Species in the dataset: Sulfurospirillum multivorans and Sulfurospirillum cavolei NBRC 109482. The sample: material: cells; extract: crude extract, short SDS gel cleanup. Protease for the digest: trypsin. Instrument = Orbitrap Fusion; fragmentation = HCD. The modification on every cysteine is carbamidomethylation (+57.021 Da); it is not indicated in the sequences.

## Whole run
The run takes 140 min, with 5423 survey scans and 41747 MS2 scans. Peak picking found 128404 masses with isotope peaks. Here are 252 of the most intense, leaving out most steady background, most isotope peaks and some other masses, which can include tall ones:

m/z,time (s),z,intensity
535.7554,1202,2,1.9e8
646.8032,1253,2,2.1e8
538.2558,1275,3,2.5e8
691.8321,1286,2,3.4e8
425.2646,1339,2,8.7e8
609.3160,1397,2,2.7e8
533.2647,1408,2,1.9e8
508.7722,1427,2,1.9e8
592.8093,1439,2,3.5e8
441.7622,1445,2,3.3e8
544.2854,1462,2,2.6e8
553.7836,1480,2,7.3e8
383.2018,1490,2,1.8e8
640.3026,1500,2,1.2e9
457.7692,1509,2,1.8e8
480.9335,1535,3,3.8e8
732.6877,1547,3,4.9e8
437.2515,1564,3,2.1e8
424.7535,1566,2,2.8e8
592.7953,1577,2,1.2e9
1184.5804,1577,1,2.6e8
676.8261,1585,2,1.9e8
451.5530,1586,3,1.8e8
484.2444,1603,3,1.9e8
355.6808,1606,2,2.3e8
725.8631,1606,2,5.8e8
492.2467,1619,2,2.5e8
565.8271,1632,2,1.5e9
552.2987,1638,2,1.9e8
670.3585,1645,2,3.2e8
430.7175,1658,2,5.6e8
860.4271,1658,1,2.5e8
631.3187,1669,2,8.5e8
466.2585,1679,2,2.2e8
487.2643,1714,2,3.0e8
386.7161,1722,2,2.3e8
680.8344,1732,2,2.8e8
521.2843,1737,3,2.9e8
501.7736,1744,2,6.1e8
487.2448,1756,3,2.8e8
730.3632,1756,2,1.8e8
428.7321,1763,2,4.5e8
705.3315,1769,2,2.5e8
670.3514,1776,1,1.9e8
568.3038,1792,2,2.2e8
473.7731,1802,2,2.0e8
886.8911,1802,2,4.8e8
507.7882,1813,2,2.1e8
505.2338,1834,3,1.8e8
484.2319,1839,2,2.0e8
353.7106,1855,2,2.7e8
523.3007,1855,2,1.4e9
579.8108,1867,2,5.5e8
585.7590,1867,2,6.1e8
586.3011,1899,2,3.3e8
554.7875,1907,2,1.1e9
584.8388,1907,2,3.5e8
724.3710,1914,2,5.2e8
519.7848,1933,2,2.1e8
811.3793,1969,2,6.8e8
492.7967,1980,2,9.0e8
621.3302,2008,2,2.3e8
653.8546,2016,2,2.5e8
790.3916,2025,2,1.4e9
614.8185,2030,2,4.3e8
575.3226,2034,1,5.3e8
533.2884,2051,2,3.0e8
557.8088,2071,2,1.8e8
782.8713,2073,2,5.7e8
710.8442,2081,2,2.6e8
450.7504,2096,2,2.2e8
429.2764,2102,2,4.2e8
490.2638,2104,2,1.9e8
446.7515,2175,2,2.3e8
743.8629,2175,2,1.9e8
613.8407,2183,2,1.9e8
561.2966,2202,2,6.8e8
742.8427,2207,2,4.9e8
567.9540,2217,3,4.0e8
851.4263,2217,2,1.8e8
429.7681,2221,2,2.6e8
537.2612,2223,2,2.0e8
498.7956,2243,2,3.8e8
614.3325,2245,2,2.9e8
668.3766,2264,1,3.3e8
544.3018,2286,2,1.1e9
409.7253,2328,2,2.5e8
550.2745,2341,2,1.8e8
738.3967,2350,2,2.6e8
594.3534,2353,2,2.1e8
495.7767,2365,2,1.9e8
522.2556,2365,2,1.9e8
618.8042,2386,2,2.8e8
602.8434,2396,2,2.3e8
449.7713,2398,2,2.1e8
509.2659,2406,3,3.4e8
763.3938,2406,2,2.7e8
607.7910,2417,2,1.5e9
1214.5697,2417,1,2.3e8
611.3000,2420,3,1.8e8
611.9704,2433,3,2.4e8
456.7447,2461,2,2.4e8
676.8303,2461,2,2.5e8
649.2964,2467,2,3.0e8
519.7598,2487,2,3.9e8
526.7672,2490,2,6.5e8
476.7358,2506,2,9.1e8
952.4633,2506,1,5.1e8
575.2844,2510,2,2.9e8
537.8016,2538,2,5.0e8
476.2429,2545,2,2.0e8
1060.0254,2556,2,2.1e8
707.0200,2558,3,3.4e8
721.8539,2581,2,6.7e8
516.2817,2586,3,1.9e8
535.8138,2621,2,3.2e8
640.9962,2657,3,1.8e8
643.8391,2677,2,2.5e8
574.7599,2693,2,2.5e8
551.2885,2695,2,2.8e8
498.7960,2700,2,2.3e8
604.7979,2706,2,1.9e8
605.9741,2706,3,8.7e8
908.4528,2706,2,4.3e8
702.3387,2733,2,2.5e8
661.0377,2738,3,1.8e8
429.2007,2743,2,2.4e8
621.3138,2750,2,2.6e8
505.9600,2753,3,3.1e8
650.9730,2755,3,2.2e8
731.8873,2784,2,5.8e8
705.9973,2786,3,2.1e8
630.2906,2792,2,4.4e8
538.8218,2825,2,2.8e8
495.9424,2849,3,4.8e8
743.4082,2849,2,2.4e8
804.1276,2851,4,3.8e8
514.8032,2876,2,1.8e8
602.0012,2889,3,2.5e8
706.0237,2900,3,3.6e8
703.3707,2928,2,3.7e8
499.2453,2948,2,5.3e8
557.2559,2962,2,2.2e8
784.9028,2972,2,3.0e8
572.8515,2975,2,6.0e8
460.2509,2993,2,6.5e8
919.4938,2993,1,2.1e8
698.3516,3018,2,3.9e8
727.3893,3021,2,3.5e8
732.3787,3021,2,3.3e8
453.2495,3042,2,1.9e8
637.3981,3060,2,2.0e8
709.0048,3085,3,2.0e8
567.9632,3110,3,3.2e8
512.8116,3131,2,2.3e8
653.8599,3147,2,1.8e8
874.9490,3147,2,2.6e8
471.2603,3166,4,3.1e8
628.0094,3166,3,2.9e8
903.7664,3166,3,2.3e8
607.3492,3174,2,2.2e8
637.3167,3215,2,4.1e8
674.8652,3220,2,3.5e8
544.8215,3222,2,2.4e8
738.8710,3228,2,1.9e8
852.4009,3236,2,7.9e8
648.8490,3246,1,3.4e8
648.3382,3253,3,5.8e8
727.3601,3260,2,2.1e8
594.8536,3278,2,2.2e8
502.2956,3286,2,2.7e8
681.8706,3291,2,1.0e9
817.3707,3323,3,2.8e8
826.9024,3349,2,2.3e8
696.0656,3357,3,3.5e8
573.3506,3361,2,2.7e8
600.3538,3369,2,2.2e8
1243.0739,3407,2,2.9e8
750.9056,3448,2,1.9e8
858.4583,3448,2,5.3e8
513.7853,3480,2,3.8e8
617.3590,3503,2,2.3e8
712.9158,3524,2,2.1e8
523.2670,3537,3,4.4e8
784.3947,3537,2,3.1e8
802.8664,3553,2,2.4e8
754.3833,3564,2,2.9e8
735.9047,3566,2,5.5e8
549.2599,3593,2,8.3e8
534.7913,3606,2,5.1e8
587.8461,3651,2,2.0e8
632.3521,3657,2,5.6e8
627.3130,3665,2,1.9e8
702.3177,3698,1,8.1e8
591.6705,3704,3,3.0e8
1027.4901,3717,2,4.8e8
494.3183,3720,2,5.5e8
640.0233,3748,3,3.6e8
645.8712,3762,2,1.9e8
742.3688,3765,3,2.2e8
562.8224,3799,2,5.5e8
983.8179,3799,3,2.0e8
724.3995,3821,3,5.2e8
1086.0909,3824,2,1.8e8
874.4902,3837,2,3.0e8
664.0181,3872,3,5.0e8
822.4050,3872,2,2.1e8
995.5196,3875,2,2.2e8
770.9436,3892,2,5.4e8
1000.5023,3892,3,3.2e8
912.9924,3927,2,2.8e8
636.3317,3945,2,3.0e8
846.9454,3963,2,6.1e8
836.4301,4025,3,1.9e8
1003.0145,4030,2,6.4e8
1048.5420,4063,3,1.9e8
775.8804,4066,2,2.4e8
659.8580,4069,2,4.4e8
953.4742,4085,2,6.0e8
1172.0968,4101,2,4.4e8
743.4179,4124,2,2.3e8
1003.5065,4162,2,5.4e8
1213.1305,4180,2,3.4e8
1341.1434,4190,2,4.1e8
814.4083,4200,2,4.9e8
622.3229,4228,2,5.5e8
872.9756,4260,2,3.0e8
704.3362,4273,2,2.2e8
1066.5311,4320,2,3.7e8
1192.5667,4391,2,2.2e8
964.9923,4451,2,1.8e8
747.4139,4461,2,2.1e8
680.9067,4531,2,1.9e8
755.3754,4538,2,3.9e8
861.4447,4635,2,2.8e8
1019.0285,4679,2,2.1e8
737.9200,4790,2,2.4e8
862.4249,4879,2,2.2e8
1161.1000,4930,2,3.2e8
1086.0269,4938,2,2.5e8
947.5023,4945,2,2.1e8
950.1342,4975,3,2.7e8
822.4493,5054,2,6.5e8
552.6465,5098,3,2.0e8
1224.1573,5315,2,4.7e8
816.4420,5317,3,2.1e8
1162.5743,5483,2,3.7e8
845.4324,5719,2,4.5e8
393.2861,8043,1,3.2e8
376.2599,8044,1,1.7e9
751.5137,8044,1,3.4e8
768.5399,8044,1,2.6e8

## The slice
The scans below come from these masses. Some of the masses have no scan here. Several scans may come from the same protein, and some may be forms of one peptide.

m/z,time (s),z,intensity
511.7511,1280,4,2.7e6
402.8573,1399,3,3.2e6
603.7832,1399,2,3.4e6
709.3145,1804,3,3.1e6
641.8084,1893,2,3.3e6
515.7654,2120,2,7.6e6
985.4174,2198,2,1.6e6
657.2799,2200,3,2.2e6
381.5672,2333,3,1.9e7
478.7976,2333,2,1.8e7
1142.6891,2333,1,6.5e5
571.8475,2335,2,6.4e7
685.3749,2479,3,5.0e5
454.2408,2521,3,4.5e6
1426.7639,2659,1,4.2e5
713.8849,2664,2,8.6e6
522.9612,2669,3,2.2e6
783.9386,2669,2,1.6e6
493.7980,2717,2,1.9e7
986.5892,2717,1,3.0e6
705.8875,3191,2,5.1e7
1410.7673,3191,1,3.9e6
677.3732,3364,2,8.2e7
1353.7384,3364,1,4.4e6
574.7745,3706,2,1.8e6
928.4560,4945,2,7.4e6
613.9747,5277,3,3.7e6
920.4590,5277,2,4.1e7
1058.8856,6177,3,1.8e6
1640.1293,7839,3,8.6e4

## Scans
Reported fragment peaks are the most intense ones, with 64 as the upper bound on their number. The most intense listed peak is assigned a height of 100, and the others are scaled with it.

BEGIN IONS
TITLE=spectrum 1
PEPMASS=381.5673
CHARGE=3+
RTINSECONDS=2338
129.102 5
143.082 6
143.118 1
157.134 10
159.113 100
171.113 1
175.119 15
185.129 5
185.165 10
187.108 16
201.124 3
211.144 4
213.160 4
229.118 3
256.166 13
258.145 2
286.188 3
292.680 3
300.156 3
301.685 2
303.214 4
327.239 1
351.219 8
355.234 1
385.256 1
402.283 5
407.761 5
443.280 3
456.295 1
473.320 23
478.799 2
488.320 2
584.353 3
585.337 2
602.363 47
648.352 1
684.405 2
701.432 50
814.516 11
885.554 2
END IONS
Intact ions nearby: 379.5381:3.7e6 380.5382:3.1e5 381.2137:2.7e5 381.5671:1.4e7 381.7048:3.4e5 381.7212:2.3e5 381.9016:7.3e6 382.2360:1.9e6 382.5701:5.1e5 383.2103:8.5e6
Peptide matches:
  SVAAIVEAVKR, 99%
From: Small ribosomal subunit protein uS10 (rpsJ, A0AA86E0H4)
Identified fragments: 143.082 = AA internal, 143.118 = VA-CO internal, 157.134 = AI-CO internal, 159.113 = a2, 171.113 = VA internal, 175.119 = y1, 185.129 = AI internal, 185.165 = IV-CO internal, 187.108 = b2, 201.124 = VE-CO internal, 213.160 = IV internal, 229.118 = VE internal, 256.166 = AAI internal, 258.145 = b3, 286.188 = y2-NH3, 292.680 = y5-H2O(2+), 300.156 = VEA internal, 301.685 = y5(2+), 303.214 = y2, 351.219 = y6(2+), 355.234 = VAAI internal, 385.256 = y3-NH3, 402.283 = y3, 407.761 = y7(2+), 443.280 = y8(2+), 456.295 = y4-NH3, 473.320 = y4, 478.799 = y9(2+), 584.353 = y5-H2O, 585.337 = y5-NH3, 602.363 = y5, 684.405 = y6-NH3, 701.432 = y6, 814.516 = y7, 885.554 = y8

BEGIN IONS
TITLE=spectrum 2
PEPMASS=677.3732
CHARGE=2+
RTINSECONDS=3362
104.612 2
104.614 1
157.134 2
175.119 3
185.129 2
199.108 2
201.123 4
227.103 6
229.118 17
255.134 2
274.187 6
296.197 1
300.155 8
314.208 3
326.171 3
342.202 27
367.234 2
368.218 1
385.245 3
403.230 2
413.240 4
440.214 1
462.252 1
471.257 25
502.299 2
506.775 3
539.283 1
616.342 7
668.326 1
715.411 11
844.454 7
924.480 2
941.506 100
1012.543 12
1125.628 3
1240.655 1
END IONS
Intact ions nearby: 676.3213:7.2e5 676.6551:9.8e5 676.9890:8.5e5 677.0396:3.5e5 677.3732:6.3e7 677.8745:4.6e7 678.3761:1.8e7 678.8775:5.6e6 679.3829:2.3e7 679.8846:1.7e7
Peptide matches:
  LDLAPEVNVEVR, 99%
From: Small ribosomal subunit protein uS10 (rpsJ, A0AA86E0H4)
Identified fragments: 157.134 = LA-CO internal, 175.119 = y1, 185.129 = LA internal, 199.108 = PE-CO internal, 201.123 = a2, 227.103 = PE internal, 229.118 = b2, 274.187 = y2, 300.155 = DLA internal, 314.208 = a3, 326.171 = PEV internal, 342.202 = b3, 385.245 = a4, 403.230 = y3, 413.240 = b4, 440.214 = PEVN internal, 462.252 = y8-H2O(2+), 471.257 = y8(2+), 502.299 = y4, 506.775 = y9(2+), 539.283 = PEVNV internal, 616.342 = y5, 668.326 = PEVNVE internal, 715.411 = y6, 844.454 = y7, 924.480 = y8-NH3, 941.506 = y8, 1012.543 = y9, 1125.628 = y10, 1240.655 = y11

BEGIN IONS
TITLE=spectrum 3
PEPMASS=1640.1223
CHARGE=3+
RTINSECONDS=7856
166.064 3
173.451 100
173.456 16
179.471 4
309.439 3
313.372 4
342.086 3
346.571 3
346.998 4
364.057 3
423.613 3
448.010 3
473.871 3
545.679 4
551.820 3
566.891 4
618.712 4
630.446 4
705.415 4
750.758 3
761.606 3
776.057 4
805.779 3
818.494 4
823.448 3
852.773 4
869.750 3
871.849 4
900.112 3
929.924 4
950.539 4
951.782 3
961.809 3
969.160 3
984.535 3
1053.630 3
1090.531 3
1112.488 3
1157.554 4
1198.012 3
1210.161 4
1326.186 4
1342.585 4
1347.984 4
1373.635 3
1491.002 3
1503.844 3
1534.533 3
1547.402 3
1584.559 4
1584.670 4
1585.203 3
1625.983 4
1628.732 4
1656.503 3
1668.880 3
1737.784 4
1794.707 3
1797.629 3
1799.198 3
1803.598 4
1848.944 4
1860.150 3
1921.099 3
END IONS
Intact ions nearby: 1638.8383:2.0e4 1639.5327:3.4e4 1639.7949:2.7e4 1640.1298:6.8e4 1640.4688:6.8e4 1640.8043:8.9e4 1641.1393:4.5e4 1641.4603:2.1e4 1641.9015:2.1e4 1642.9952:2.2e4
Peptide matches: none found

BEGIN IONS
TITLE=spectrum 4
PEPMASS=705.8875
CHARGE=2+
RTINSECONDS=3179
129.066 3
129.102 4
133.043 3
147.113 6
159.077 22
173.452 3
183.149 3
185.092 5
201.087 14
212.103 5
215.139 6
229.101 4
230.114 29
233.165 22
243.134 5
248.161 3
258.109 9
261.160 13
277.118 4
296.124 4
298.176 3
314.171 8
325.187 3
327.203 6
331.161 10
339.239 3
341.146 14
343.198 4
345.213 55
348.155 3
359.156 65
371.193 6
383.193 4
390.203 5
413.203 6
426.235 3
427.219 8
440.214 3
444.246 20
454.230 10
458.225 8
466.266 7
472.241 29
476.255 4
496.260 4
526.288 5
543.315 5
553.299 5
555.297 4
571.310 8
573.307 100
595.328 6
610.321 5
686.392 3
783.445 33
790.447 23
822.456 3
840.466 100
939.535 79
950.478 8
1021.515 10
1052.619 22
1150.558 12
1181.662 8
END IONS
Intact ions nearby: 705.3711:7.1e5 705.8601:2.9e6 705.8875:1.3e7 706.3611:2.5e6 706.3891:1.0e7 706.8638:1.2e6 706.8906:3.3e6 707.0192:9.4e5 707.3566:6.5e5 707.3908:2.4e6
Peptide matches:
  TGAEIVGPIPMPTK, 99%
From: Small ribosomal subunit protein uS10 (rpsJ, A0AA86E0H4)
Identified fragments: 129.066 = GA internal, 129.102 = y1-H2O, 147.113 = y1, 159.077 = b2, 201.087 = AE internal, 212.103 = b3-H2O, 215.139 = EI-CO internal, 229.101 = PM internal, 230.114 = b3, 243.134 = EI internal, 248.161 = y2, 258.109 = GAE internal, 314.171 = AEI internal, 327.203 = y3-H2O, 331.161 = a4, 341.146 = b4-H2O, 345.213 = y3, 359.156 = b4, 371.193 = GAEI internal, 444.246 = a5, 454.230 = b5-H2O, 472.241 = b5, 476.255 = y4, 543.315 = a6, 553.299 = b6-H2O, 555.297 = y5-H2O, 571.310 = b6, 573.307 = y5, 610.321 = b7-H2O, 686.392 = y6, 783.445 = y7, 822.456 = y8-H2O, 840.466 = y8, 939.535 = y9, 1052.619 = y10, 1181.662 = y11
Another precursor seems to contribute: LFEACPNIYGVK (2+, m/z 705.86): 261.160 = b2, 390.203 = b3, 466.266 = y4, 790.447 = y7, 950.478 = y8, 1021.515 = y9, 1150.558 = y10

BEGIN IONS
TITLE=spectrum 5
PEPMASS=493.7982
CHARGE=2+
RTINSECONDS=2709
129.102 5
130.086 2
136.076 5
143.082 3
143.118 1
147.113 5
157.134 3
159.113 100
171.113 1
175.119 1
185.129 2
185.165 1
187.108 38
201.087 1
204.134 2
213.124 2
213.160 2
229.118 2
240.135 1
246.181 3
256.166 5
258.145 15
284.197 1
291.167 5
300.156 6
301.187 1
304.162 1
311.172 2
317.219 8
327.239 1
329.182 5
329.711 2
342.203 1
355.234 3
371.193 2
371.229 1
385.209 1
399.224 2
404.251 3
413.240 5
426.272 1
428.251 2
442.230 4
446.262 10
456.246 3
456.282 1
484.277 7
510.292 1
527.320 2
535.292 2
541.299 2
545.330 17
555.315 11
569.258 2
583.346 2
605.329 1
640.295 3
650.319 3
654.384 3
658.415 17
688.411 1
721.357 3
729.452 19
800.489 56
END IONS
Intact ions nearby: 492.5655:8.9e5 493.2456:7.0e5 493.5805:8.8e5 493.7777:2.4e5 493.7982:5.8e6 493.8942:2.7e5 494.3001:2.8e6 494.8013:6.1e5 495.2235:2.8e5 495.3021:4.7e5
Compared with scan 1, this peptide measures about 156.10 Da lighter. Recurring here: scan 1's b2 and b3. Moved by the same mass: scan 1's y2 to 147.113 (y1 here), y3 to 246.181 (y2 here), y4 to 317.219 (y3 here), y5 to 446.262 (y4 here), y6 to 545.330 (y5 here).
Peptide matches:
  SVAAIVEAVK, 99%
From: Small ribosomal subunit protein uS10 (rpsJ, A0AA86E0H4)
Identified fragments: 129.102 = y1-H2O, 130.086 = y1-NH3, 143.082 = AA internal, 143.118 = VA-CO internal, 147.113 = y1, 157.134 = AI-CO internal, 159.113 = a2, 171.113 = VA internal, 185.129 = AI internal, 185.165 = IV-CO internal, 187.108 = b2, 201.087 = EA internal, 213.160 = IV internal, 229.118 = VE internal, 240.135 = b3-H2O, 246.181 = y2, 256.166 = AAI internal, 258.145 = b3, 284.197 = AIV internal, 300.156 = VEA internal, 301.187 = a4, 311.172 = b4-H2O, 317.219 = y3, 329.182 = b4, 329.711 = y6(2+), 342.203 = IVE internal, 355.234 = VAAI internal, 399.224 = VEAV internal, 413.240 = AIVE internal, 428.251 = y4-H2O, 446.262 = y4, 527.320 = y5-H2O, 545.330 = y5, 658.415 = y6, 729.452 = y7, 800.489 = y8

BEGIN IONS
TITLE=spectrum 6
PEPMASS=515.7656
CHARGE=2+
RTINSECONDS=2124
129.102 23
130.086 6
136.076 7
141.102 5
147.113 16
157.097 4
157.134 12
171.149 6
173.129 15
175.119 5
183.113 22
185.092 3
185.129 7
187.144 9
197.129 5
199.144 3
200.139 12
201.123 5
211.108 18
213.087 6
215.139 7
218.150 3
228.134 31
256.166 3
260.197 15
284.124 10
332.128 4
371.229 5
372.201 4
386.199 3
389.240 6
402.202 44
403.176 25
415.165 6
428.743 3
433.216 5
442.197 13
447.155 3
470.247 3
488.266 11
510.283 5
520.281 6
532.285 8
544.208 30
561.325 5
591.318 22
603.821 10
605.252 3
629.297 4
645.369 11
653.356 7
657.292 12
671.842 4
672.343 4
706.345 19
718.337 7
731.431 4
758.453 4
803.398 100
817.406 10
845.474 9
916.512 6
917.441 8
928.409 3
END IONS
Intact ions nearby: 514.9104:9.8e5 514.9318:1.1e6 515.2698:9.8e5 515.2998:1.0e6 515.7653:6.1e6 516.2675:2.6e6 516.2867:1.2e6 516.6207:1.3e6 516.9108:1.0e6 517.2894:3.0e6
Peptide matches:
  INPDAMEIK, 99%
From: FecR domain-containing protein (SMUL_1259, A0AA86DZ84)
Identified fragments: 129.102 = y1-H2O, 130.086 = y1-NH3, 147.113 = y1, 185.092 = PD-CO internal, 200.139 = a2, 211.108 = b2-NH3, 213.087 = PD internal, 228.134 = b2, 260.197 = y2, 284.124 = PDA internal, 332.128 = AME internal, 371.229 = y3-H2O, 389.240 = y3, 402.202 = y7(2+), 415.165 = PDAM internal, 447.155 = DAME internal, 520.281 = y4, 544.208 = PDAME internal, 591.318 = y5, 657.292 = PDAMEI internal, 706.345 = y6, 803.398 = y7, 917.441 = y8
Another precursor seems to contribute: IANGILEATK (2+, m/z 515.30): 185.129 = b2, 561.325 = y5, 731.431 = y7, 845.474 = y8, 916.512 = y9

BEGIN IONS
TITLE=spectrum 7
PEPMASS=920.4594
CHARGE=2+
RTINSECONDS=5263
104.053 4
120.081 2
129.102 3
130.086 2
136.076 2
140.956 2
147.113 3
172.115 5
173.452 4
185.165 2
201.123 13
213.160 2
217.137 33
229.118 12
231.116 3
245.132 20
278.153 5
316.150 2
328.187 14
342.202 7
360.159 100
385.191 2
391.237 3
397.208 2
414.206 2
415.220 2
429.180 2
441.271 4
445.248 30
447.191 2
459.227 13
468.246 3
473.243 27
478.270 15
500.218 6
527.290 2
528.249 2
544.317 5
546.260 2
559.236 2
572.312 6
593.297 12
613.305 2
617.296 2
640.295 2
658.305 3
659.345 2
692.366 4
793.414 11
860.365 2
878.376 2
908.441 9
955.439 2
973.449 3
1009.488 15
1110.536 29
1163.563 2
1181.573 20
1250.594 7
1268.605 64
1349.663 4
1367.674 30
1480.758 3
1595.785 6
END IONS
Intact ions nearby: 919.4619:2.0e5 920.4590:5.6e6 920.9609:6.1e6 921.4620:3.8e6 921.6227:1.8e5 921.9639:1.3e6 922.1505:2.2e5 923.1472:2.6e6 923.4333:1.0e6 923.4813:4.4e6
Peptide matches:
  MIDIVSATTDTVDSLMK, 99%
From: Small ribosomal subunit protein uS10 (rpsJ, A0AA86E0H4)
Identified fragments: 104.053 = imm. M, 129.102 = y1-H2O, 130.086 = y1-NH3, 147.113 = y1, 185.165 = IV-CO internal, 201.123 = TV internal, 213.160 = IV internal, 217.137 = a2, 229.118 = ID internal, 245.132 = b2, 278.153 = y2, 316.150 = DTV internal, 328.187 = DIV internal, 342.202 = IDI internal, 360.159 = b3, 391.237 = y3, 415.220 = DIVS internal, 441.271 = IDIV internal, 445.248 = a4, 447.191 = DSLM internal, 473.243 = b4, 478.270 = y4, 544.317 = a5, 572.312 = b5, 593.297 = y5, 659.345 = b6, 692.366 = y6, 793.414 = y7, 908.441 = y8, 1009.488 = y9, 1110.536 = y10, 1163.563 = y11-H2O, 1181.573 = y11, 1250.594 = y12-H2O, 1268.605 = y12, 1349.663 = y13-H2O, 1367.674 = y13, 1480.758 = y14, 1595.785 = y15

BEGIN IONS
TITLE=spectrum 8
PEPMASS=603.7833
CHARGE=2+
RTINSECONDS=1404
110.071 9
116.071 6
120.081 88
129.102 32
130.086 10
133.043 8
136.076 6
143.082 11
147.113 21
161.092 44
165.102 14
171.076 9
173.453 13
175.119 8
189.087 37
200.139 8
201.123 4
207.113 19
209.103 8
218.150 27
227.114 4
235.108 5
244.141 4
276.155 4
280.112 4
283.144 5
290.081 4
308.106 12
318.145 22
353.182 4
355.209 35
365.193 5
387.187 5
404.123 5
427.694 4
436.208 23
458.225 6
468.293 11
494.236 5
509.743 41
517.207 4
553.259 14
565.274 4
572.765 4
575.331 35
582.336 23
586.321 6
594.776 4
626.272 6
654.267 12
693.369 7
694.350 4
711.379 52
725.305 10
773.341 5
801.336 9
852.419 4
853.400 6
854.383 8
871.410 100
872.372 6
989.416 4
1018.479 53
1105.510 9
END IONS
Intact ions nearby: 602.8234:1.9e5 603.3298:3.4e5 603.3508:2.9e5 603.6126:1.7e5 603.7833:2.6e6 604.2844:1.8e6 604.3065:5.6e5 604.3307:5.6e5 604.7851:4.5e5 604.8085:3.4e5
Peptide matches:
  TSFCENLHAK, 99%
From: Phospholipase D-like domain-containing protein (SMUL_1163, A0AA86DXT3)
Identified fragments: 110.071 = imm. H, 120.081 = imm. F, 129.102 = y1-H2O, 130.086 = y1-NH3, 133.043 = imm. C(cam), 147.113 = y1, 161.092 = a2, 171.076 = b2-H2O, 189.087 = b2, 200.139 = y2-H2O, 201.123 = y2-NH3, 207.113 = SF-CO internal, 209.103 = HA internal, 218.150 = y2, 235.108 = SF internal, 280.112 = FC-CO internal, 290.081 = CE internal, 308.106 = FC internal, 318.145 = b3-H2O, 355.209 = y3, 365.193 = NLH internal, 404.123 = CEN internal, 427.694 = y7-NH3(2+), 436.208 = y7(2+), 468.293 = y4, 494.236 = ENLH internal, 509.743 = y8(2+), 517.207 = CENL internal, 553.259 = y9(2+), 582.336 = y5, 594.776 = parent-H2O(2+), 693.369 = y6-H2O, 694.350 = y6-NH3, 711.379 = y6, 853.400 = y7-H2O, 854.383 = y7-NH3, 871.410 = y7, 989.416 = b8, 1018.479 = y8, 1105.510 = y9

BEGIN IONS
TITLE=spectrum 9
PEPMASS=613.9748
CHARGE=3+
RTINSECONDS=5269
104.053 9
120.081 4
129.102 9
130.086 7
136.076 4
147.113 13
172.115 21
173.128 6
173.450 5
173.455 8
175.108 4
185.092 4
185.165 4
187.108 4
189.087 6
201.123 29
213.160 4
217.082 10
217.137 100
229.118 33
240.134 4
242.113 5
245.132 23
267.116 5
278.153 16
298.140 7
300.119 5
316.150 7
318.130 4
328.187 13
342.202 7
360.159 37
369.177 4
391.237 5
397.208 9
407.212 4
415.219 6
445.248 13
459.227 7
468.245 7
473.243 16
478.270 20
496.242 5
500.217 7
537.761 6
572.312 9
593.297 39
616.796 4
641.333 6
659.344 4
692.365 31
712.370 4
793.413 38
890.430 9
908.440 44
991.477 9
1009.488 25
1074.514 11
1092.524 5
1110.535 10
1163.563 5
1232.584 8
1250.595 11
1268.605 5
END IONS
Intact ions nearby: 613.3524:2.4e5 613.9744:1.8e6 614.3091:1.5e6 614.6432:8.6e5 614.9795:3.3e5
Same neutral mass as scan 7, in a different charge state and at about the same time. The peaks in common include scan 7's y4, y5, y6, y7, y8, y9, y10 and y12.
Peptide matches:
  MIDIVSATTDTVDSLMK, 99%
From: Small ribosomal subunit protein uS10 (rpsJ, A0AA86E0H4)
Identified fragments: 104.053 = imm. M, 129.102 = y1-H2O, 130.086 = y1-NH3, 147.113 = y1, 173.128 = TV-CO internal, 185.165 = IV-CO internal, 187.108 = VS internal, 189.087 = TD-CO internal, 201.123 = TV internal, 213.160 = IV internal, 217.082 = TD internal, 217.137 = a2, 229.118 = ID internal, 245.132 = b2, 278.153 = y2, 298.140 = DTV-H2O internal, 300.119 = TTD-H2O internal, 316.150 = DTV internal, 318.130 = TTD internal, 328.187 = DIV internal, 342.202 = IDI internal, 360.159 = b3, 391.237 = y3, 397.208 = y7(2+), 415.219 = DIVS internal, 445.248 = a4, 473.243 = b4, 478.270 = y4, 496.242 = y9-H2O(2+), 572.312 = b5, 593.297 = y5, 641.333 = b6-H2O, 659.344 = b6, 692.365 = y6, 712.370 = b7-H2O, 793.413 = y7, 890.430 = y8-H2O, 908.440 = y8, 991.477 = y9-H2O, 1009.488 = y9, 1092.524 = y10-H2O, 1110.535 = y10, 1163.563 = y11-H2O, 1250.595 = y12-H2O, 1268.605 = y12

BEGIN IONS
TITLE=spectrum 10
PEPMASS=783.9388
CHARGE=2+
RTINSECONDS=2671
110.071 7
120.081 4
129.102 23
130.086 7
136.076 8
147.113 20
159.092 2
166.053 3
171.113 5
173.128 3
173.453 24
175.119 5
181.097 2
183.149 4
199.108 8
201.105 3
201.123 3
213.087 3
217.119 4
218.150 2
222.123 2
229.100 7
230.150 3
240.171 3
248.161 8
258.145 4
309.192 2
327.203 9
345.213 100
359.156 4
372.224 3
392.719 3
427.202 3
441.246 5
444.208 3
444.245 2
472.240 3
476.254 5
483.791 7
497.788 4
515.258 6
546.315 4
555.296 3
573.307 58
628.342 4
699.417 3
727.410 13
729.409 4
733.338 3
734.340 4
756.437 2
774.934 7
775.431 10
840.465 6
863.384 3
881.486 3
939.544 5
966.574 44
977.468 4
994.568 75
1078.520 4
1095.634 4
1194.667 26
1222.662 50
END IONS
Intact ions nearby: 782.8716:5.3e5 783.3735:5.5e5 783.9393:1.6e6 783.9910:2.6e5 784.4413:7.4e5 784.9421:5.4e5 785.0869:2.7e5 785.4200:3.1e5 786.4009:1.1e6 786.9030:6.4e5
Compared with scan 4, the neutral mass is about 156.10 Da heavier. Recurring here: scan 4's y1, y2, y3, y4, y5 and y8. Shifted by that mass: scan 4's b4 to 515.258 (b5 here), b5 to 628.342 (b6 here), b6 to 727.410 (b7 here).
Peptide matches:
  RTGAEIVGPIPMPTK, 99%
From: Small ribosomal subunit protein uS10 (rpsJ, A0AA86E0H4)
Identified fragments: 129.102 = y1-H2O, 130.086 = y1-NH3, 147.113 = y1, 171.113 = PT-CO internal, 181.097 = PT-H2O internal, 199.108 = PT internal, 201.105 = PM-CO internal, 229.100 = PM internal, 230.150 = y2-H2O, 248.161 = y2, 327.203 = y3-H2O, 345.213 = y3, 359.156 = TGAE internal, 392.719 = b8(2+), 427.202 = PMPT internal, 441.246 = b9(2+), 476.254 = y4, 497.788 = b10(2+), 515.258 = b5, 546.315 = b11(2+), 555.296 = y5-H2O, 573.307 = y5, 628.342 = b6, 699.417 = a7, 727.410 = b7, 774.934 = parent-H2O(2+), 775.431 = parent-NH3(2+), 840.465 = y8, 881.486 = b9, 966.574 = a10, 994.568 = b10, 1194.667 = a12, 1222.662 = b12

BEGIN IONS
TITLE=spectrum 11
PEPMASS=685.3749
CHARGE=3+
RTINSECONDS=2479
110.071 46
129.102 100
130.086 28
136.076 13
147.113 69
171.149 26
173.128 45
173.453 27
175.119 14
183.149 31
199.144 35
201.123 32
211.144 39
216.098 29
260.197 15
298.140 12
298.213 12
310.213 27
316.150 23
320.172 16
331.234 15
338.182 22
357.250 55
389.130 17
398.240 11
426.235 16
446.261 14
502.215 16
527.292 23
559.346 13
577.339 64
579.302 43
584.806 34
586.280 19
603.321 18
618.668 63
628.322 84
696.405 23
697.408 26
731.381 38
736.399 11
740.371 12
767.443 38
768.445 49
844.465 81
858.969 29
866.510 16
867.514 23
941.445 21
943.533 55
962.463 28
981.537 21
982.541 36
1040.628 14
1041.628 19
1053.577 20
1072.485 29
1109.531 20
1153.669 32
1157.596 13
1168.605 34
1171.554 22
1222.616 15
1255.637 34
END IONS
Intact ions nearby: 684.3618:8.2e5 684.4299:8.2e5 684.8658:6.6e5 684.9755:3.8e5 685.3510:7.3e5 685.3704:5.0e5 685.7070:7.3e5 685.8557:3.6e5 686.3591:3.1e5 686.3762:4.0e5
Peptide matches:
  SLHGEVLVTHADHTTVPLK, 90%
From: FecR domain-containing protein (SMUL_1259, A0AA86DZ84)
Identified fragments: 110.071 = imm. H, 129.102 = y1-H2O, 130.086 = y1-NH3, 147.113 = y1, 173.128 = a2, 201.123 = b2, 260.197 = y2, 310.213 = VPL internal, 320.172 = b3-H2O, 338.182 = b3, 357.250 = y3, 398.240 = y7(2+), 618.668 = y17(3+), 736.399 = b7, 740.371 = b14-H2O(2+), 858.969 = y16(2+), 981.537 = y9
Another precursor seems to contribute: TNPLVIQNSINR (2+, m/z 684.88): 175.119 = y1, 216.098 = b2, 426.235 = b4, 603.321 = y5, 731.381 = y6, 844.465 = y7, 943.533 = y8, 1153.669 = y10

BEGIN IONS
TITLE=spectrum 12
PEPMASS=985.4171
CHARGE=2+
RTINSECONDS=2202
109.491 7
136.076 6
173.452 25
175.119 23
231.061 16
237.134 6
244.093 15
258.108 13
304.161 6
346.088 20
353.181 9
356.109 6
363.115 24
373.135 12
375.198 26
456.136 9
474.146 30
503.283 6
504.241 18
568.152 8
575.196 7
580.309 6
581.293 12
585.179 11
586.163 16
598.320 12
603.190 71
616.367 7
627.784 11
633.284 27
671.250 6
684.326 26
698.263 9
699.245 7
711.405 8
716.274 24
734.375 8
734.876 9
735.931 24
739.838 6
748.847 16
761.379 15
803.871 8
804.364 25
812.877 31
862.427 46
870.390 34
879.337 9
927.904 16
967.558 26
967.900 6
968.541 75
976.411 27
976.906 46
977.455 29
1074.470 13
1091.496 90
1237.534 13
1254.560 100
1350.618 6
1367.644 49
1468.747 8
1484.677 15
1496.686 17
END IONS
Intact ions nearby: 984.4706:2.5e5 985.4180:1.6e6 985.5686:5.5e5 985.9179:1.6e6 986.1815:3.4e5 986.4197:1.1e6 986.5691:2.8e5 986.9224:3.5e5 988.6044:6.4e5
Peptide matches:
  DDDQELYNDTKEEAER, 99%
From: Phospholipase D-like domain-containing protein (SMUL_1163, A0AA86DXT3)
Identified fragments: 136.076 = imm. Y, 175.119 = y1, 231.061 = b2, 244.093 = DQ internal, 258.108 = QE internal, 304.161 = y2, 346.088 = b3, 373.135 = DQE internal, 375.198 = y3, 456.136 = b4-H2O, 474.146 = b4, 504.241 = y4, 575.196 = a5, 585.179 = b5-H2O, 586.163 = b5-NH3, 603.190 = b5, 627.784 = y10(2+), 633.284 = y5, 684.326 = y11(2+), 698.263 = b6-H2O, 699.245 = b6-NH3, 716.274 = b6, 739.838 = y12-H2O(2+), 748.847 = y12(2+), 761.379 = y6, 803.871 = y13-H2O(2+), 804.364 = y13-NH3(2+), 812.877 = y13(2+), 862.427 = y7, 870.390 = y14(2+), 879.337 = b7, 927.904 = y15(2+), 976.411 = parent-H2O(2+), 976.906 = parent-NH3(2+), 977.455 = y8, 1074.470 = y9-NH3, 1091.496 = y9, 1237.534 = y10-NH3, 1254.560 = y10, 1350.618 = y11-NH3, 1367.644 = y11, 1496.686 = y12

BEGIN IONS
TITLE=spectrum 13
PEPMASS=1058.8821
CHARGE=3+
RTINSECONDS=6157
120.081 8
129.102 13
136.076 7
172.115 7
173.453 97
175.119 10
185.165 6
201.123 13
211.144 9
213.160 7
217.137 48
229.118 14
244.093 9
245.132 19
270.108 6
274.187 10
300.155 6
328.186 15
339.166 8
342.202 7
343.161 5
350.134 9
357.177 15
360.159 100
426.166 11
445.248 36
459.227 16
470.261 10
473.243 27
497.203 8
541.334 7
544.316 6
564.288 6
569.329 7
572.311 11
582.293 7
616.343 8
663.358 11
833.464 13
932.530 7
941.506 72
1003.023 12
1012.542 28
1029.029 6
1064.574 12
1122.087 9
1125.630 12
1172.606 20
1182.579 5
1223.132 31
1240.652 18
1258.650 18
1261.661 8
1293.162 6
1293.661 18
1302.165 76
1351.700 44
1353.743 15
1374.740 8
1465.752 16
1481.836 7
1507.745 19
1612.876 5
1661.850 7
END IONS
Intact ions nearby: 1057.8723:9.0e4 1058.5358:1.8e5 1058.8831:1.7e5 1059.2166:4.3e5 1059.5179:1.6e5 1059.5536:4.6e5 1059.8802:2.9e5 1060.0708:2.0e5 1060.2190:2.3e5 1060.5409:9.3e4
Relative to scan 7, this peptide measures about 1334.72 Da heavier. The peaks in common include that scan's b2, b3, b4 and b5. Shifted by that mass: scan 7's y1 to 1481.836 (y13 here), y2 to 1612.876 (y14 here).
Peptide matches:
  MIDIVSATTDTVDSLMKLDLAPEVNVEVR, 99%
From: Small ribosomal subunit protein uS10 (rpsJ, A0AA86E0H4)
Identified fragments: 175.119 = y1, 185.165 = IV-CO internal, 201.123 = TV internal, 213.160 = IV internal, 217.137 = a2, 229.118 = ID internal, 245.132 = b2, 274.187 = y2, 300.155 = DLA internal, 328.186 = DIV internal, 342.202 = IDI internal, 343.161 = EVN internal, 360.159 = b3, 445.248 = a4, 473.243 = b4, 544.316 = a5, 572.311 = b5, 616.343 = y5, 941.506 = y8, 1012.542 = y9, 1064.574 = y19(2+), 1122.087 = y20(2+), 1125.630 = y10, 1172.606 = y21(2+), 1223.132 = y22(2+), 1240.652 = y11, 1258.650 = y23(2+), 1293.162 = y24-H2O(2+), 1293.661 = y24-NH3(2+), 1302.165 = y24(2+), 1351.700 = y25(2+), 1353.743 = y12, 1465.752 = y27(2+), 1481.836 = y13, 1612.876 = y14
Another precursor seems to contribute: IPVFGETLDDVVGIVFNQR (2+, m/z 1059.57): 211.144 = b2, 564.288 = y4, 663.358 = y5, 833.464 = y7, 932.530 = y8, 1261.661 = y11, 1374.740 = y12, 1661.850 = y15

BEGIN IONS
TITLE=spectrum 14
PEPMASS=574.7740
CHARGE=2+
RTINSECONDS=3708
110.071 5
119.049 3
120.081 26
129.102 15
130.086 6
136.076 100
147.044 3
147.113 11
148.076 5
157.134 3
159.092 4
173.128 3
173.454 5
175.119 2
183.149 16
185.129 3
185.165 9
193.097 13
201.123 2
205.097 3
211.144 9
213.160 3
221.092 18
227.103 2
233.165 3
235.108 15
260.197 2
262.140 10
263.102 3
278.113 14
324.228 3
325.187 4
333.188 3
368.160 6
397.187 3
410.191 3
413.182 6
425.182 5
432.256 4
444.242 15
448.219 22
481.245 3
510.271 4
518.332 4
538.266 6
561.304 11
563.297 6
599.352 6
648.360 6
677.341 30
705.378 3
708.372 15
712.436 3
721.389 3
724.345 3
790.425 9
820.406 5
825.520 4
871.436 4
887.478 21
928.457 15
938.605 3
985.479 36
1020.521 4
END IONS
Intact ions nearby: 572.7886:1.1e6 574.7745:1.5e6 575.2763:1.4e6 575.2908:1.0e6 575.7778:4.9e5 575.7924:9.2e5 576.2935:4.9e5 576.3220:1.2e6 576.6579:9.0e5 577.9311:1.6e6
Peptide matches:
  YGGYFLWDK, 99%
From: Phospholipase D-like domain-containing protein (SMUL_1163, A0AA86DXT3)
Identified fragments: 120.081 = imm. F, 129.102 = y1-H2O, 130.086 = y1-NH3, 136.076 = imm. Y, 147.113 = y1, 159.092 = imm. W, 193.097 = a2, 221.092 = b2, 262.140 = y2, 278.113 = b3, 368.160 = GYF internal, 425.182 = GGYF internal, 448.219 = y3, 481.245 = GYFL internal, 561.304 = y4, 708.372 = y5, 871.436 = y6, 928.457 = y7, 985.479 = y8
Another precursor seems to contribute: DFPINMVTGR (2+, m/z 575.29): 175.119 = y1, 263.102 = b2, 333.188 = y3, 432.256 = y4, 563.297 = y5, 677.341 = y6, 790.425 = y7, 887.478 = y8

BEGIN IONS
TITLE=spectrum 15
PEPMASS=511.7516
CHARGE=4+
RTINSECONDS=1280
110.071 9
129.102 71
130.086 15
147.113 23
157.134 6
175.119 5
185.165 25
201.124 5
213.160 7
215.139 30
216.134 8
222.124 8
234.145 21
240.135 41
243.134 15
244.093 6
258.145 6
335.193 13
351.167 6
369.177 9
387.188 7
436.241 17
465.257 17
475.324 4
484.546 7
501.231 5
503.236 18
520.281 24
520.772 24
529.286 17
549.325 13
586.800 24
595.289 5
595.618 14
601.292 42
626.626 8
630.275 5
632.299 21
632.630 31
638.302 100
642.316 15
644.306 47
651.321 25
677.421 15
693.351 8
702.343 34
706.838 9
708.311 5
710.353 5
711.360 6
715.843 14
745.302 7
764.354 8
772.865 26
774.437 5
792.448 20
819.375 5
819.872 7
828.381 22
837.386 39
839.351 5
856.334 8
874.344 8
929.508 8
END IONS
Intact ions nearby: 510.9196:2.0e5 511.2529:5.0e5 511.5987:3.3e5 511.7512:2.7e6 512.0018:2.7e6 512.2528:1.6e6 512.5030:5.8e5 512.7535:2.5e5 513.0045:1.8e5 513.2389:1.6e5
Peptide matches:
  IEKENEEDQHDKLTTSK, 99%
From: Phospholipase D-like domain-containing protein (SMUL_1163, A0AA86DXT3)
Identified fragments: 110.071 = imm. H, 129.102 = y1-H2O, 130.086 = y1-NH3, 147.113 = y1, 215.139 = a2, 216.134 = y2-H2O, 234.145 = y2, 240.135 = EK-H2O internal, 243.134 = b2, 244.093 = EN internal, 258.145 = EK internal, 335.193 = y3, 369.177 = EKE-H2O internal, 387.188 = EKE internal, 436.241 = y4, 465.257 = y8(2+), 501.231 = EKEN internal, 520.281 = y9-H2O(2+), 520.772 = y9-NH3(2+), 529.286 = y9(2+), 549.325 = y5, 586.800 = y10(2+), 601.292 = y15(3+), 642.316 = y11-H2O(2+), 644.306 = y16(3+), 651.321 = y11(2+), 677.421 = y6, 706.838 = y12-H2O(2+), 715.843 = y12(2+), 764.354 = y13-NH3(2+), 772.865 = y13(2+), 774.437 = y7-H2O, 792.448 = y7, 828.381 = y14-H2O(2+), 837.386 = y14(2+), 929.508 = y8

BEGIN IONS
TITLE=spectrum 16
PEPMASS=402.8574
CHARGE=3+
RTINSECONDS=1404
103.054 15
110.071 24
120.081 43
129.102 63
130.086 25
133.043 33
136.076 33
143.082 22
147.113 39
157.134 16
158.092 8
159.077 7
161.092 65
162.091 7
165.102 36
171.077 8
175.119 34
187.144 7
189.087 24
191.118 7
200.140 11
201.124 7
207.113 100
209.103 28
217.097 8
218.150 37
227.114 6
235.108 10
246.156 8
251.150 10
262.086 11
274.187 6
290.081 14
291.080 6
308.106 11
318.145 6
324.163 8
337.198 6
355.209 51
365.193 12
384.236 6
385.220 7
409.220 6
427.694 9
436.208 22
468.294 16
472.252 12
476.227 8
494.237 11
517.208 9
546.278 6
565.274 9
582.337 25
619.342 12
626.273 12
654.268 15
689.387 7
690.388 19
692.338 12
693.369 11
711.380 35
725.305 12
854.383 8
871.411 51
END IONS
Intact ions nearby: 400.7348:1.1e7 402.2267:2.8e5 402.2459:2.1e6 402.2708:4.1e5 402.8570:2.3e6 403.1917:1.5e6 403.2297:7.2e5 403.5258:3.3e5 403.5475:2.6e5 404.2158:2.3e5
The same neutral mass as scan 8, in a different charge state and at about the same time. Recurring here: that scan's y1, y2, y3, y4, y5, y6, y7 and y7(2+).
Peptide matches:
  TSFCENLHAK, 99%
From: Phospholipase D-like domain-containing protein (SMUL_1163, A0AA86DXT3)
Identified fragments: 110.071 = imm. H, 120.081 = imm. F, 129.102 = y1-H2O, 130.086 = y1-NH3, 133.043 = imm. C(cam), 147.113 = y1, 161.092 = a2, 171.077 = b2-H2O, 189.087 = b2, 200.140 = y2-H2O, 201.124 = y2-NH3, 207.113 = SF-CO internal, 209.103 = HA internal, 217.097 = SF-H2O internal, 218.150 = y2, 235.108 = SF internal, 251.150 = LH internal, 262.086 = CE-CO internal, 290.081 = CE internal, 308.106 = FC internal, 318.145 = b3-H2O, 337.198 = y3-H2O, 355.209 = y3, 365.193 = NLH internal, 427.694 = y7-NH3(2+), 436.208 = y7(2+), 468.294 = y4, 494.237 = ENLH internal, 517.208 = CENL internal, 582.337 = y5, 693.369 = y6-H2O, 711.380 = y6, 854.383 = y7-NH3, 871.411 = y7

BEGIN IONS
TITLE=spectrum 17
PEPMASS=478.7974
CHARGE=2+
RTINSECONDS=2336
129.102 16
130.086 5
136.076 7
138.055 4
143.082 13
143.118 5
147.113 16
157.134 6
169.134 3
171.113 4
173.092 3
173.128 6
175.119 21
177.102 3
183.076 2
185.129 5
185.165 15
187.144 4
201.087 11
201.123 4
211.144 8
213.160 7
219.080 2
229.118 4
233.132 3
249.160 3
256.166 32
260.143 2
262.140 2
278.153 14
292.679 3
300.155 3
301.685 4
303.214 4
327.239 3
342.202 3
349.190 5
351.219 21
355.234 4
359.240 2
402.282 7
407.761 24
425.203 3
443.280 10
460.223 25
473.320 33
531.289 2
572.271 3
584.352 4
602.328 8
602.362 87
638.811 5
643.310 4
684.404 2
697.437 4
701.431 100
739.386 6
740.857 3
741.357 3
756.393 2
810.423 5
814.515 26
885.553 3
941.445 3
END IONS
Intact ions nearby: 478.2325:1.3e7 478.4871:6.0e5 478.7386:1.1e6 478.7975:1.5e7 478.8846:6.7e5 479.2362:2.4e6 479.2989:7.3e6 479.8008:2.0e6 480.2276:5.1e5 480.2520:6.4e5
Against scan 1, the neutral mass is about 186.10 Da lighter. The two peak together, so the shorter may have broken off the longer in the ion source. The peaks in common include that scan's y5, y5(2+), y6, y6(2+), y7, y7(2+), y8 and y8(2+).
Peptide matches:
  AAIVEAVKR, 99%
From: Small ribosomal subunit protein uS10 (rpsJ, A0AA86E0H4)
Identified fragments: 143.082 = b2, 143.118 = AV-CO internal, 157.134 = AI-CO internal, 171.113 = AV internal, 173.092 = EA-CO internal, 175.119 = y1, 183.076 = EA-H2O internal, 185.129 = AI internal, 185.165 = IV-CO internal, 201.087 = EA internal, 201.123 = VE-CO internal, 213.160 = IV internal, 229.118 = VE internal, 256.166 = b3, 292.679 = y5-H2O(2+), 300.155 = VEA internal, 301.685 = y5(2+), 303.214 = y2, 327.239 = a4, 342.202 = IVE internal, 351.219 = y6(2+), 355.234 = b4, 402.282 = y3, 407.761 = y7(2+), 443.280 = y8(2+), 473.320 = y4, 584.352 = y5-H2O, 602.362 = y5, 684.404 = y6-NH3, 701.431 = y6, 814.515 = y7, 885.553 = y8

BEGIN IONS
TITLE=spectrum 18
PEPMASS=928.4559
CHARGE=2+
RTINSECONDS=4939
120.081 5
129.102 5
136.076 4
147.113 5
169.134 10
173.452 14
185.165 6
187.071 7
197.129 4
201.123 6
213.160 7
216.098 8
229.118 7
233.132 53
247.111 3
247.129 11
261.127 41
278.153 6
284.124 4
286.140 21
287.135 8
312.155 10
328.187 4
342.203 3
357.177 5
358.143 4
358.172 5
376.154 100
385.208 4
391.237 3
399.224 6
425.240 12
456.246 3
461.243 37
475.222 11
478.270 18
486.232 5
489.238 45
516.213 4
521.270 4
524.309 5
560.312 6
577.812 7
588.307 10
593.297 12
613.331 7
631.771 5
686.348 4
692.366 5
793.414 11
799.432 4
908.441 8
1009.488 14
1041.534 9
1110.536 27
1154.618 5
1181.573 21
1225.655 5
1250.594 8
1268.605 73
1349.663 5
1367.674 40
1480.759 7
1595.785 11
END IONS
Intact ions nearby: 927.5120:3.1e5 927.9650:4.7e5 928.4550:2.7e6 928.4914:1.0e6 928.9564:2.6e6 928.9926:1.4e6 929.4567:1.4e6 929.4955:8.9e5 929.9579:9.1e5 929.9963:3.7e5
Against scan 7, the neutral mass is about 15.99 Da heavier. The peaks in common include that scan's y8, y9, y10, y11, y12, y13, y14 and y15. Moved by the same mass: that scan's b2 to 261.127, b3 to 376.154, b4 to 489.238, b5 to 588.307.
Peptide matches:
  M[Oxidation]IDIVSATTDTVDSLMK, 99%
From: Small ribosomal subunit protein uS10 (rpsJ, A0AA86E0H4)
Identified fragments: 129.102 = y1-H2O, 147.113 = y1, 185.165 = IV-CO internal, 197.129 = b2-CH4SO, 201.123 = TV internal, 213.160 = IV internal, 229.118 = ID internal, 233.132 = a2, 261.127 = b2, 278.153 = y2, 312.155 = b3-CH4SO, 328.187 = DIV internal, 342.203 = IDI internal, 358.143 = b3-H2O, 376.154 = b3, 391.237 = y3, 425.240 = b4-CH4SO, 461.243 = y4-NH3, 478.270 = y4, 489.238 = b4, 524.309 = b5-CH4SO, 560.312 = a5, 588.307 = b5, 593.297 = y5, 692.366 = y6, 793.414 = y7, 908.441 = y8, 1009.488 = y9, 1110.536 = y10, 1181.573 = y11, 1250.594 = y12-H2O, 1268.605 = y12, 1349.663 = y13-H2O, 1367.674 = y13, 1480.759 = y14, 1595.785 = y15

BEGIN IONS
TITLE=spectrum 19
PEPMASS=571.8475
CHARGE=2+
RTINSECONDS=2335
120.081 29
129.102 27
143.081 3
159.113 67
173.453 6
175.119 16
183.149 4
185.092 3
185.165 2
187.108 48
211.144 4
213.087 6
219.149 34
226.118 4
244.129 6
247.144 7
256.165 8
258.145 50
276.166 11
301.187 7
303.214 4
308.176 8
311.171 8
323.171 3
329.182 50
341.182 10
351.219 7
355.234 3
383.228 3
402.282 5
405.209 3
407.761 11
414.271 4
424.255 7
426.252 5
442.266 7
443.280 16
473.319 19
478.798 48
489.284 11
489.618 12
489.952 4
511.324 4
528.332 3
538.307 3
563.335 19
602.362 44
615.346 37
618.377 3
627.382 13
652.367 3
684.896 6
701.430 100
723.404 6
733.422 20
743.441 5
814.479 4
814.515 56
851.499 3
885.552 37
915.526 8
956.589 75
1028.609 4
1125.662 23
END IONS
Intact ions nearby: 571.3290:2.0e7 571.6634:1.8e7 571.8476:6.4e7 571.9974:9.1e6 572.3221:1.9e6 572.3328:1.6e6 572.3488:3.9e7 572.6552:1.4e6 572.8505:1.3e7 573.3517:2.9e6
Same neutral mass as scan 1, in a different charge state and at about the same time. Recurring here: scan 1's y5, y6, y6(2+), y7, y7(2+), y8, y8(2+) and y9(2+).
Peptide matches:
  SVAAIVEAVKR, 99%
From: Small ribosomal subunit protein uS10 (rpsJ, A0AA86E0H4)
Identified fragments: 143.081 = AA internal, 159.113 = a2, 175.119 = y1, 187.108 = b2, 256.165 = AAI internal, 258.145 = b3, 301.187 = a4, 303.214 = y2, 311.171 = b4-H2O, 329.182 = b4, 351.219 = y6(2+), 355.234 = VAAI internal, 402.282 = y3, 407.761 = y7(2+), 414.271 = a5, 424.255 = b5-H2O, 442.266 = b5, 443.280 = y8(2+), 473.319 = y4, 478.798 = y9(2+), 528.332 = y10(2+), 563.335 = parent-NH3(2+), 602.362 = y5, 652.367 = b7-H2O, 701.430 = y6, 723.404 = b8-H2O, 814.515 = y7, 885.552 = y8, 956.589 = y9

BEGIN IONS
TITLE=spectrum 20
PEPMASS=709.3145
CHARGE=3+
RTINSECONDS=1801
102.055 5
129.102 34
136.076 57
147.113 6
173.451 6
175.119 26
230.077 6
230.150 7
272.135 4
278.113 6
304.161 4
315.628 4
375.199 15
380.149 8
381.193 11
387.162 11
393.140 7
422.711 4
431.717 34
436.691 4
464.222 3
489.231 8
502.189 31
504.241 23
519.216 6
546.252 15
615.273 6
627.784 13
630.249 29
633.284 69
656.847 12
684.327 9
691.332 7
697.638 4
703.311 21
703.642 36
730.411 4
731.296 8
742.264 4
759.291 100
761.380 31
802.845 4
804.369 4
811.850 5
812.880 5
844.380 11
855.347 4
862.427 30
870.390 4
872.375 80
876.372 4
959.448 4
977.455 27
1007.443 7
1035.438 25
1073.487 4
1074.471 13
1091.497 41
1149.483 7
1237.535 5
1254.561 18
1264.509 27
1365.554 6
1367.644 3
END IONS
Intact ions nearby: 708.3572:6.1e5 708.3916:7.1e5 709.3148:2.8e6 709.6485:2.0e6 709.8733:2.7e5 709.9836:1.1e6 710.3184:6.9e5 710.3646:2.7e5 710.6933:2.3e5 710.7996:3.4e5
Compared with scan 12, the neutral mass is about 156.10 Da heavier. Shared peaks include that scan's y8, y9, y10, y10(2+), y11, y11(2+), y13(2+) and y14(2+). Shifted by that mass: that scan's b2 to 387.162 (b3 here), b3 to 502.189 (b4 here), b4 to 630.249 (b5 here), b5 to 759.291 (b6 here), b6 to 872.375 (b7 here).
Peptide matches:
  RDDDQELYNDTKEEAER, 99%
From: Phospholipase D-like domain-containing protein (SMUL_1163, A0AA86DXT3)
Identified fragments: 102.055 = imm. E, 136.076 = imm. Y, 175.119 = y1, 230.077 = ND internal, 230.150 = TK internal, 272.135 = b2, 278.113 = YN internal, 304.161 = y2, 315.628 = b5(2+), 375.199 = y3, 380.149 = b6(2+), 381.193 = y6(2+), 387.162 = b3, 393.140 = YND internal, 422.711 = y7-H2O(2+), 431.717 = y7(2+), 436.691 = b7(2+), 489.231 = y8(2+), 502.189 = b4, 504.241 = y4, 546.252 = y9(2+), 615.273 = y5-H2O, 627.784 = y10(2+), 630.249 = b5, 633.284 = y5, 684.327 = y11(2+), 703.311 = parent-H2O(3+), 703.642 = parent-NH3(3+), 731.296 = a6, 742.264 = b6-NH3, 759.291 = b6, 761.380 = y6, 802.845 = b13-H2O(2+), 804.369 = y13-NH3(2+), 811.850 = b13(2+), 812.880 = y13(2+), 844.380 = a7, 855.347 = b7-NH3, 862.427 = y7, 870.390 = y14(2+), 872.375 = b7, 876.372 = b14(2+), 959.448 = y8-H2O, 977.455 = y8, 1007.443 = a8, 1035.438 = b8, 1073.487 = y9-H2O, 1074.471 = y9-NH3, 1091.497 = y9, 1149.483 = b9, 1237.535 = y10-NH3, 1254.561 = y10, 1264.509 = b10, 1365.554 = b11, 1367.644 = y11

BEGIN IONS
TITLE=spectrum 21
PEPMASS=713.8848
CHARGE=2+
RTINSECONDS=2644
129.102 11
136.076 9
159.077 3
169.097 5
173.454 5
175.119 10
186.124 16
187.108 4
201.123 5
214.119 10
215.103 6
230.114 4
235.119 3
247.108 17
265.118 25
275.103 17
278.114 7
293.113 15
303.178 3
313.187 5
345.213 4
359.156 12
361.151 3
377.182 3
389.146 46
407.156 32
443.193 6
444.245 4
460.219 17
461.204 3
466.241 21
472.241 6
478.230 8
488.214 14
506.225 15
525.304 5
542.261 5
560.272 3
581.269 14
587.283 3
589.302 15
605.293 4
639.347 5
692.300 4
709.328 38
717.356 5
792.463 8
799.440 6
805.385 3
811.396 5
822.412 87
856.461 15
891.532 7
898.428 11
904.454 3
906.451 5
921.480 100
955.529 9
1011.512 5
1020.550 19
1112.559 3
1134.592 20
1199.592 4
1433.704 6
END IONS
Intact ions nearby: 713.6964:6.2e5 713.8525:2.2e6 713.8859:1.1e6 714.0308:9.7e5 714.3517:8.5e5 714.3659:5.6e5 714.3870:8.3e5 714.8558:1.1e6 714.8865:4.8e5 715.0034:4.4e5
Compared with scan 4, this peptide measures about 15.99 Da heavier. Shared peaks include that scan's b2, b3, b4, b5 and y3. Moved by the same mass: scan 4's y5 to 589.302, y7 to 799.440, y8 to 856.461, y9 to 955.529.
Peptide matches:
  TGAEIVGPIPM[Oxidation]PTK, 90%
From: Small ribosomal subunit protein uS10 (rpsJ, A0AA86E0H4)
Identified fragments: 129.102 = y1-H2O, 159.077 = b2, 230.114 = b3, 345.213 = y3, 359.156 = b4, 444.245 = a5, 472.241 = b5, 525.304 = y5-CH4SO, 589.302 = y5, 792.463 = y8-CH4SO, 799.440 = y7, 856.461 = y8, 891.532 = y9-CH4SO, 955.529 = y9
Another precursor seems to contribute: EYNVVIQDYQR (2+, m/z 713.85): 175.119 = y1, 293.113 = b2, 303.178 = y2, 407.156 = b3, 466.241 = y3, 506.225 = b4, 581.269 = y4, 605.293 = b5, 709.328 = y5, 822.412 = y6, 921.480 = y7, 1020.550 = y8, 1134.592 = y9

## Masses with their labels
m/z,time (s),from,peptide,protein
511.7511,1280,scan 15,IEKENEEDQHDKLTTSK,Phospholipase D-like domain-containing protein (A0AA86DXT3)
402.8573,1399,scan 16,TSFCENLHAK,Phospholipase D-like domain-containing protein (A0AA86DXT3)
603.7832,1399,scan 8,TSFCENLHAK,Phospholipase D-like domain-containing protein (A0AA86DXT3)
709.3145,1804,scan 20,RDDDQELYNDTKEEAER,Phospholipase D-like domain-containing protein (A0AA86DXT3)
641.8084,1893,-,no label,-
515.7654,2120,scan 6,INPDAMEIK,FecR domain-containing protein (A0AA86DZ84)
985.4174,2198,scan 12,DDDQELYNDTKEEAER,Phospholipase D-like domain-containing protein (A0AA86DXT3)
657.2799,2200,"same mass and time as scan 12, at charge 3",DDDQELYNDTKEEAER,Phospholipase D-like domain-containing protein (A0AA86DXT3)
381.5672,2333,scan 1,SVAAIVEAVKR,rpsJ
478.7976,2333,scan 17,AAIVEAVKR,rpsJ
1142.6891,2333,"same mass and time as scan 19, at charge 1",SVAAIVEAVKR,rpsJ
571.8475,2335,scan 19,SVAAIVEAVKR,rpsJ
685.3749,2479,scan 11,SLHGEVLVTHADHTTVPLK,FecR domain-containing protein (A0AA86DZ84)
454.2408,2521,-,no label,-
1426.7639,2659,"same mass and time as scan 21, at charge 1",TGAEIVGPIPM[Oxidation]PTK,rpsJ
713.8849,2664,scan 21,TGAEIVGPIPM[Oxidation]PTK,rpsJ
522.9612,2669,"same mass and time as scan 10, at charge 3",RTGAEIVGPIPMPTK,rpsJ
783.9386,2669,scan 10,RTGAEIVGPIPMPTK,rpsJ
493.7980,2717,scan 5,SVAAIVEAVK,rpsJ
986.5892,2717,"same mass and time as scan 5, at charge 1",SVAAIVEAVK,rpsJ
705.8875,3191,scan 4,TGAEIVGPIPMPTK,rpsJ
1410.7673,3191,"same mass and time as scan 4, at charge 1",TGAEIVGPIPMPTK,rpsJ
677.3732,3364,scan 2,LDLAPEVNVEVR,rpsJ
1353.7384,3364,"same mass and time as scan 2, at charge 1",LDLAPEVNVEVR,rpsJ
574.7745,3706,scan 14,YGGYFLWDK,Phospholipase D-like domain-containing protein (A0AA86DXT3)
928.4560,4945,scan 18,M[Oxidation]IDIVSATTDTVDSLMK,rpsJ
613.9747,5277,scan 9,MIDIVSATTDTVDSLMK,rpsJ
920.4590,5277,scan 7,MIDIVSATTDTVDSLMK,rpsJ
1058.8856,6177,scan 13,MIDIVSATTDTVDSLMKLDLAPEVNVEVR,rpsJ
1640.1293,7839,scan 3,no label,-

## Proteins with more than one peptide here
- Scans 1, 2, 4, 5, 7, 9, 10, 13, 17, 18, 19 and 21: 8 peptides of Small ribosomal subunit protein uS10 (rpsJ, A0AA86E0H4). These scans cover residues 19-43 and 71-99 of its 103 residues.
- Scans 6 and 11: 2 peptides of FecR domain-containing protein (SMUL_1259, A0AA86DZ84). These scans cover residues 29-47 and 119-127 of its 146 residues.
- Scans 8, 12, 14, 15, 16 and 20: 5 peptides of Phospholipase D-like domain-containing protein (SMUL_1163, A0AA86DXT3). These scans cover residues 77-86, 118-134, 152-168 and 215-223 of its 227 residues.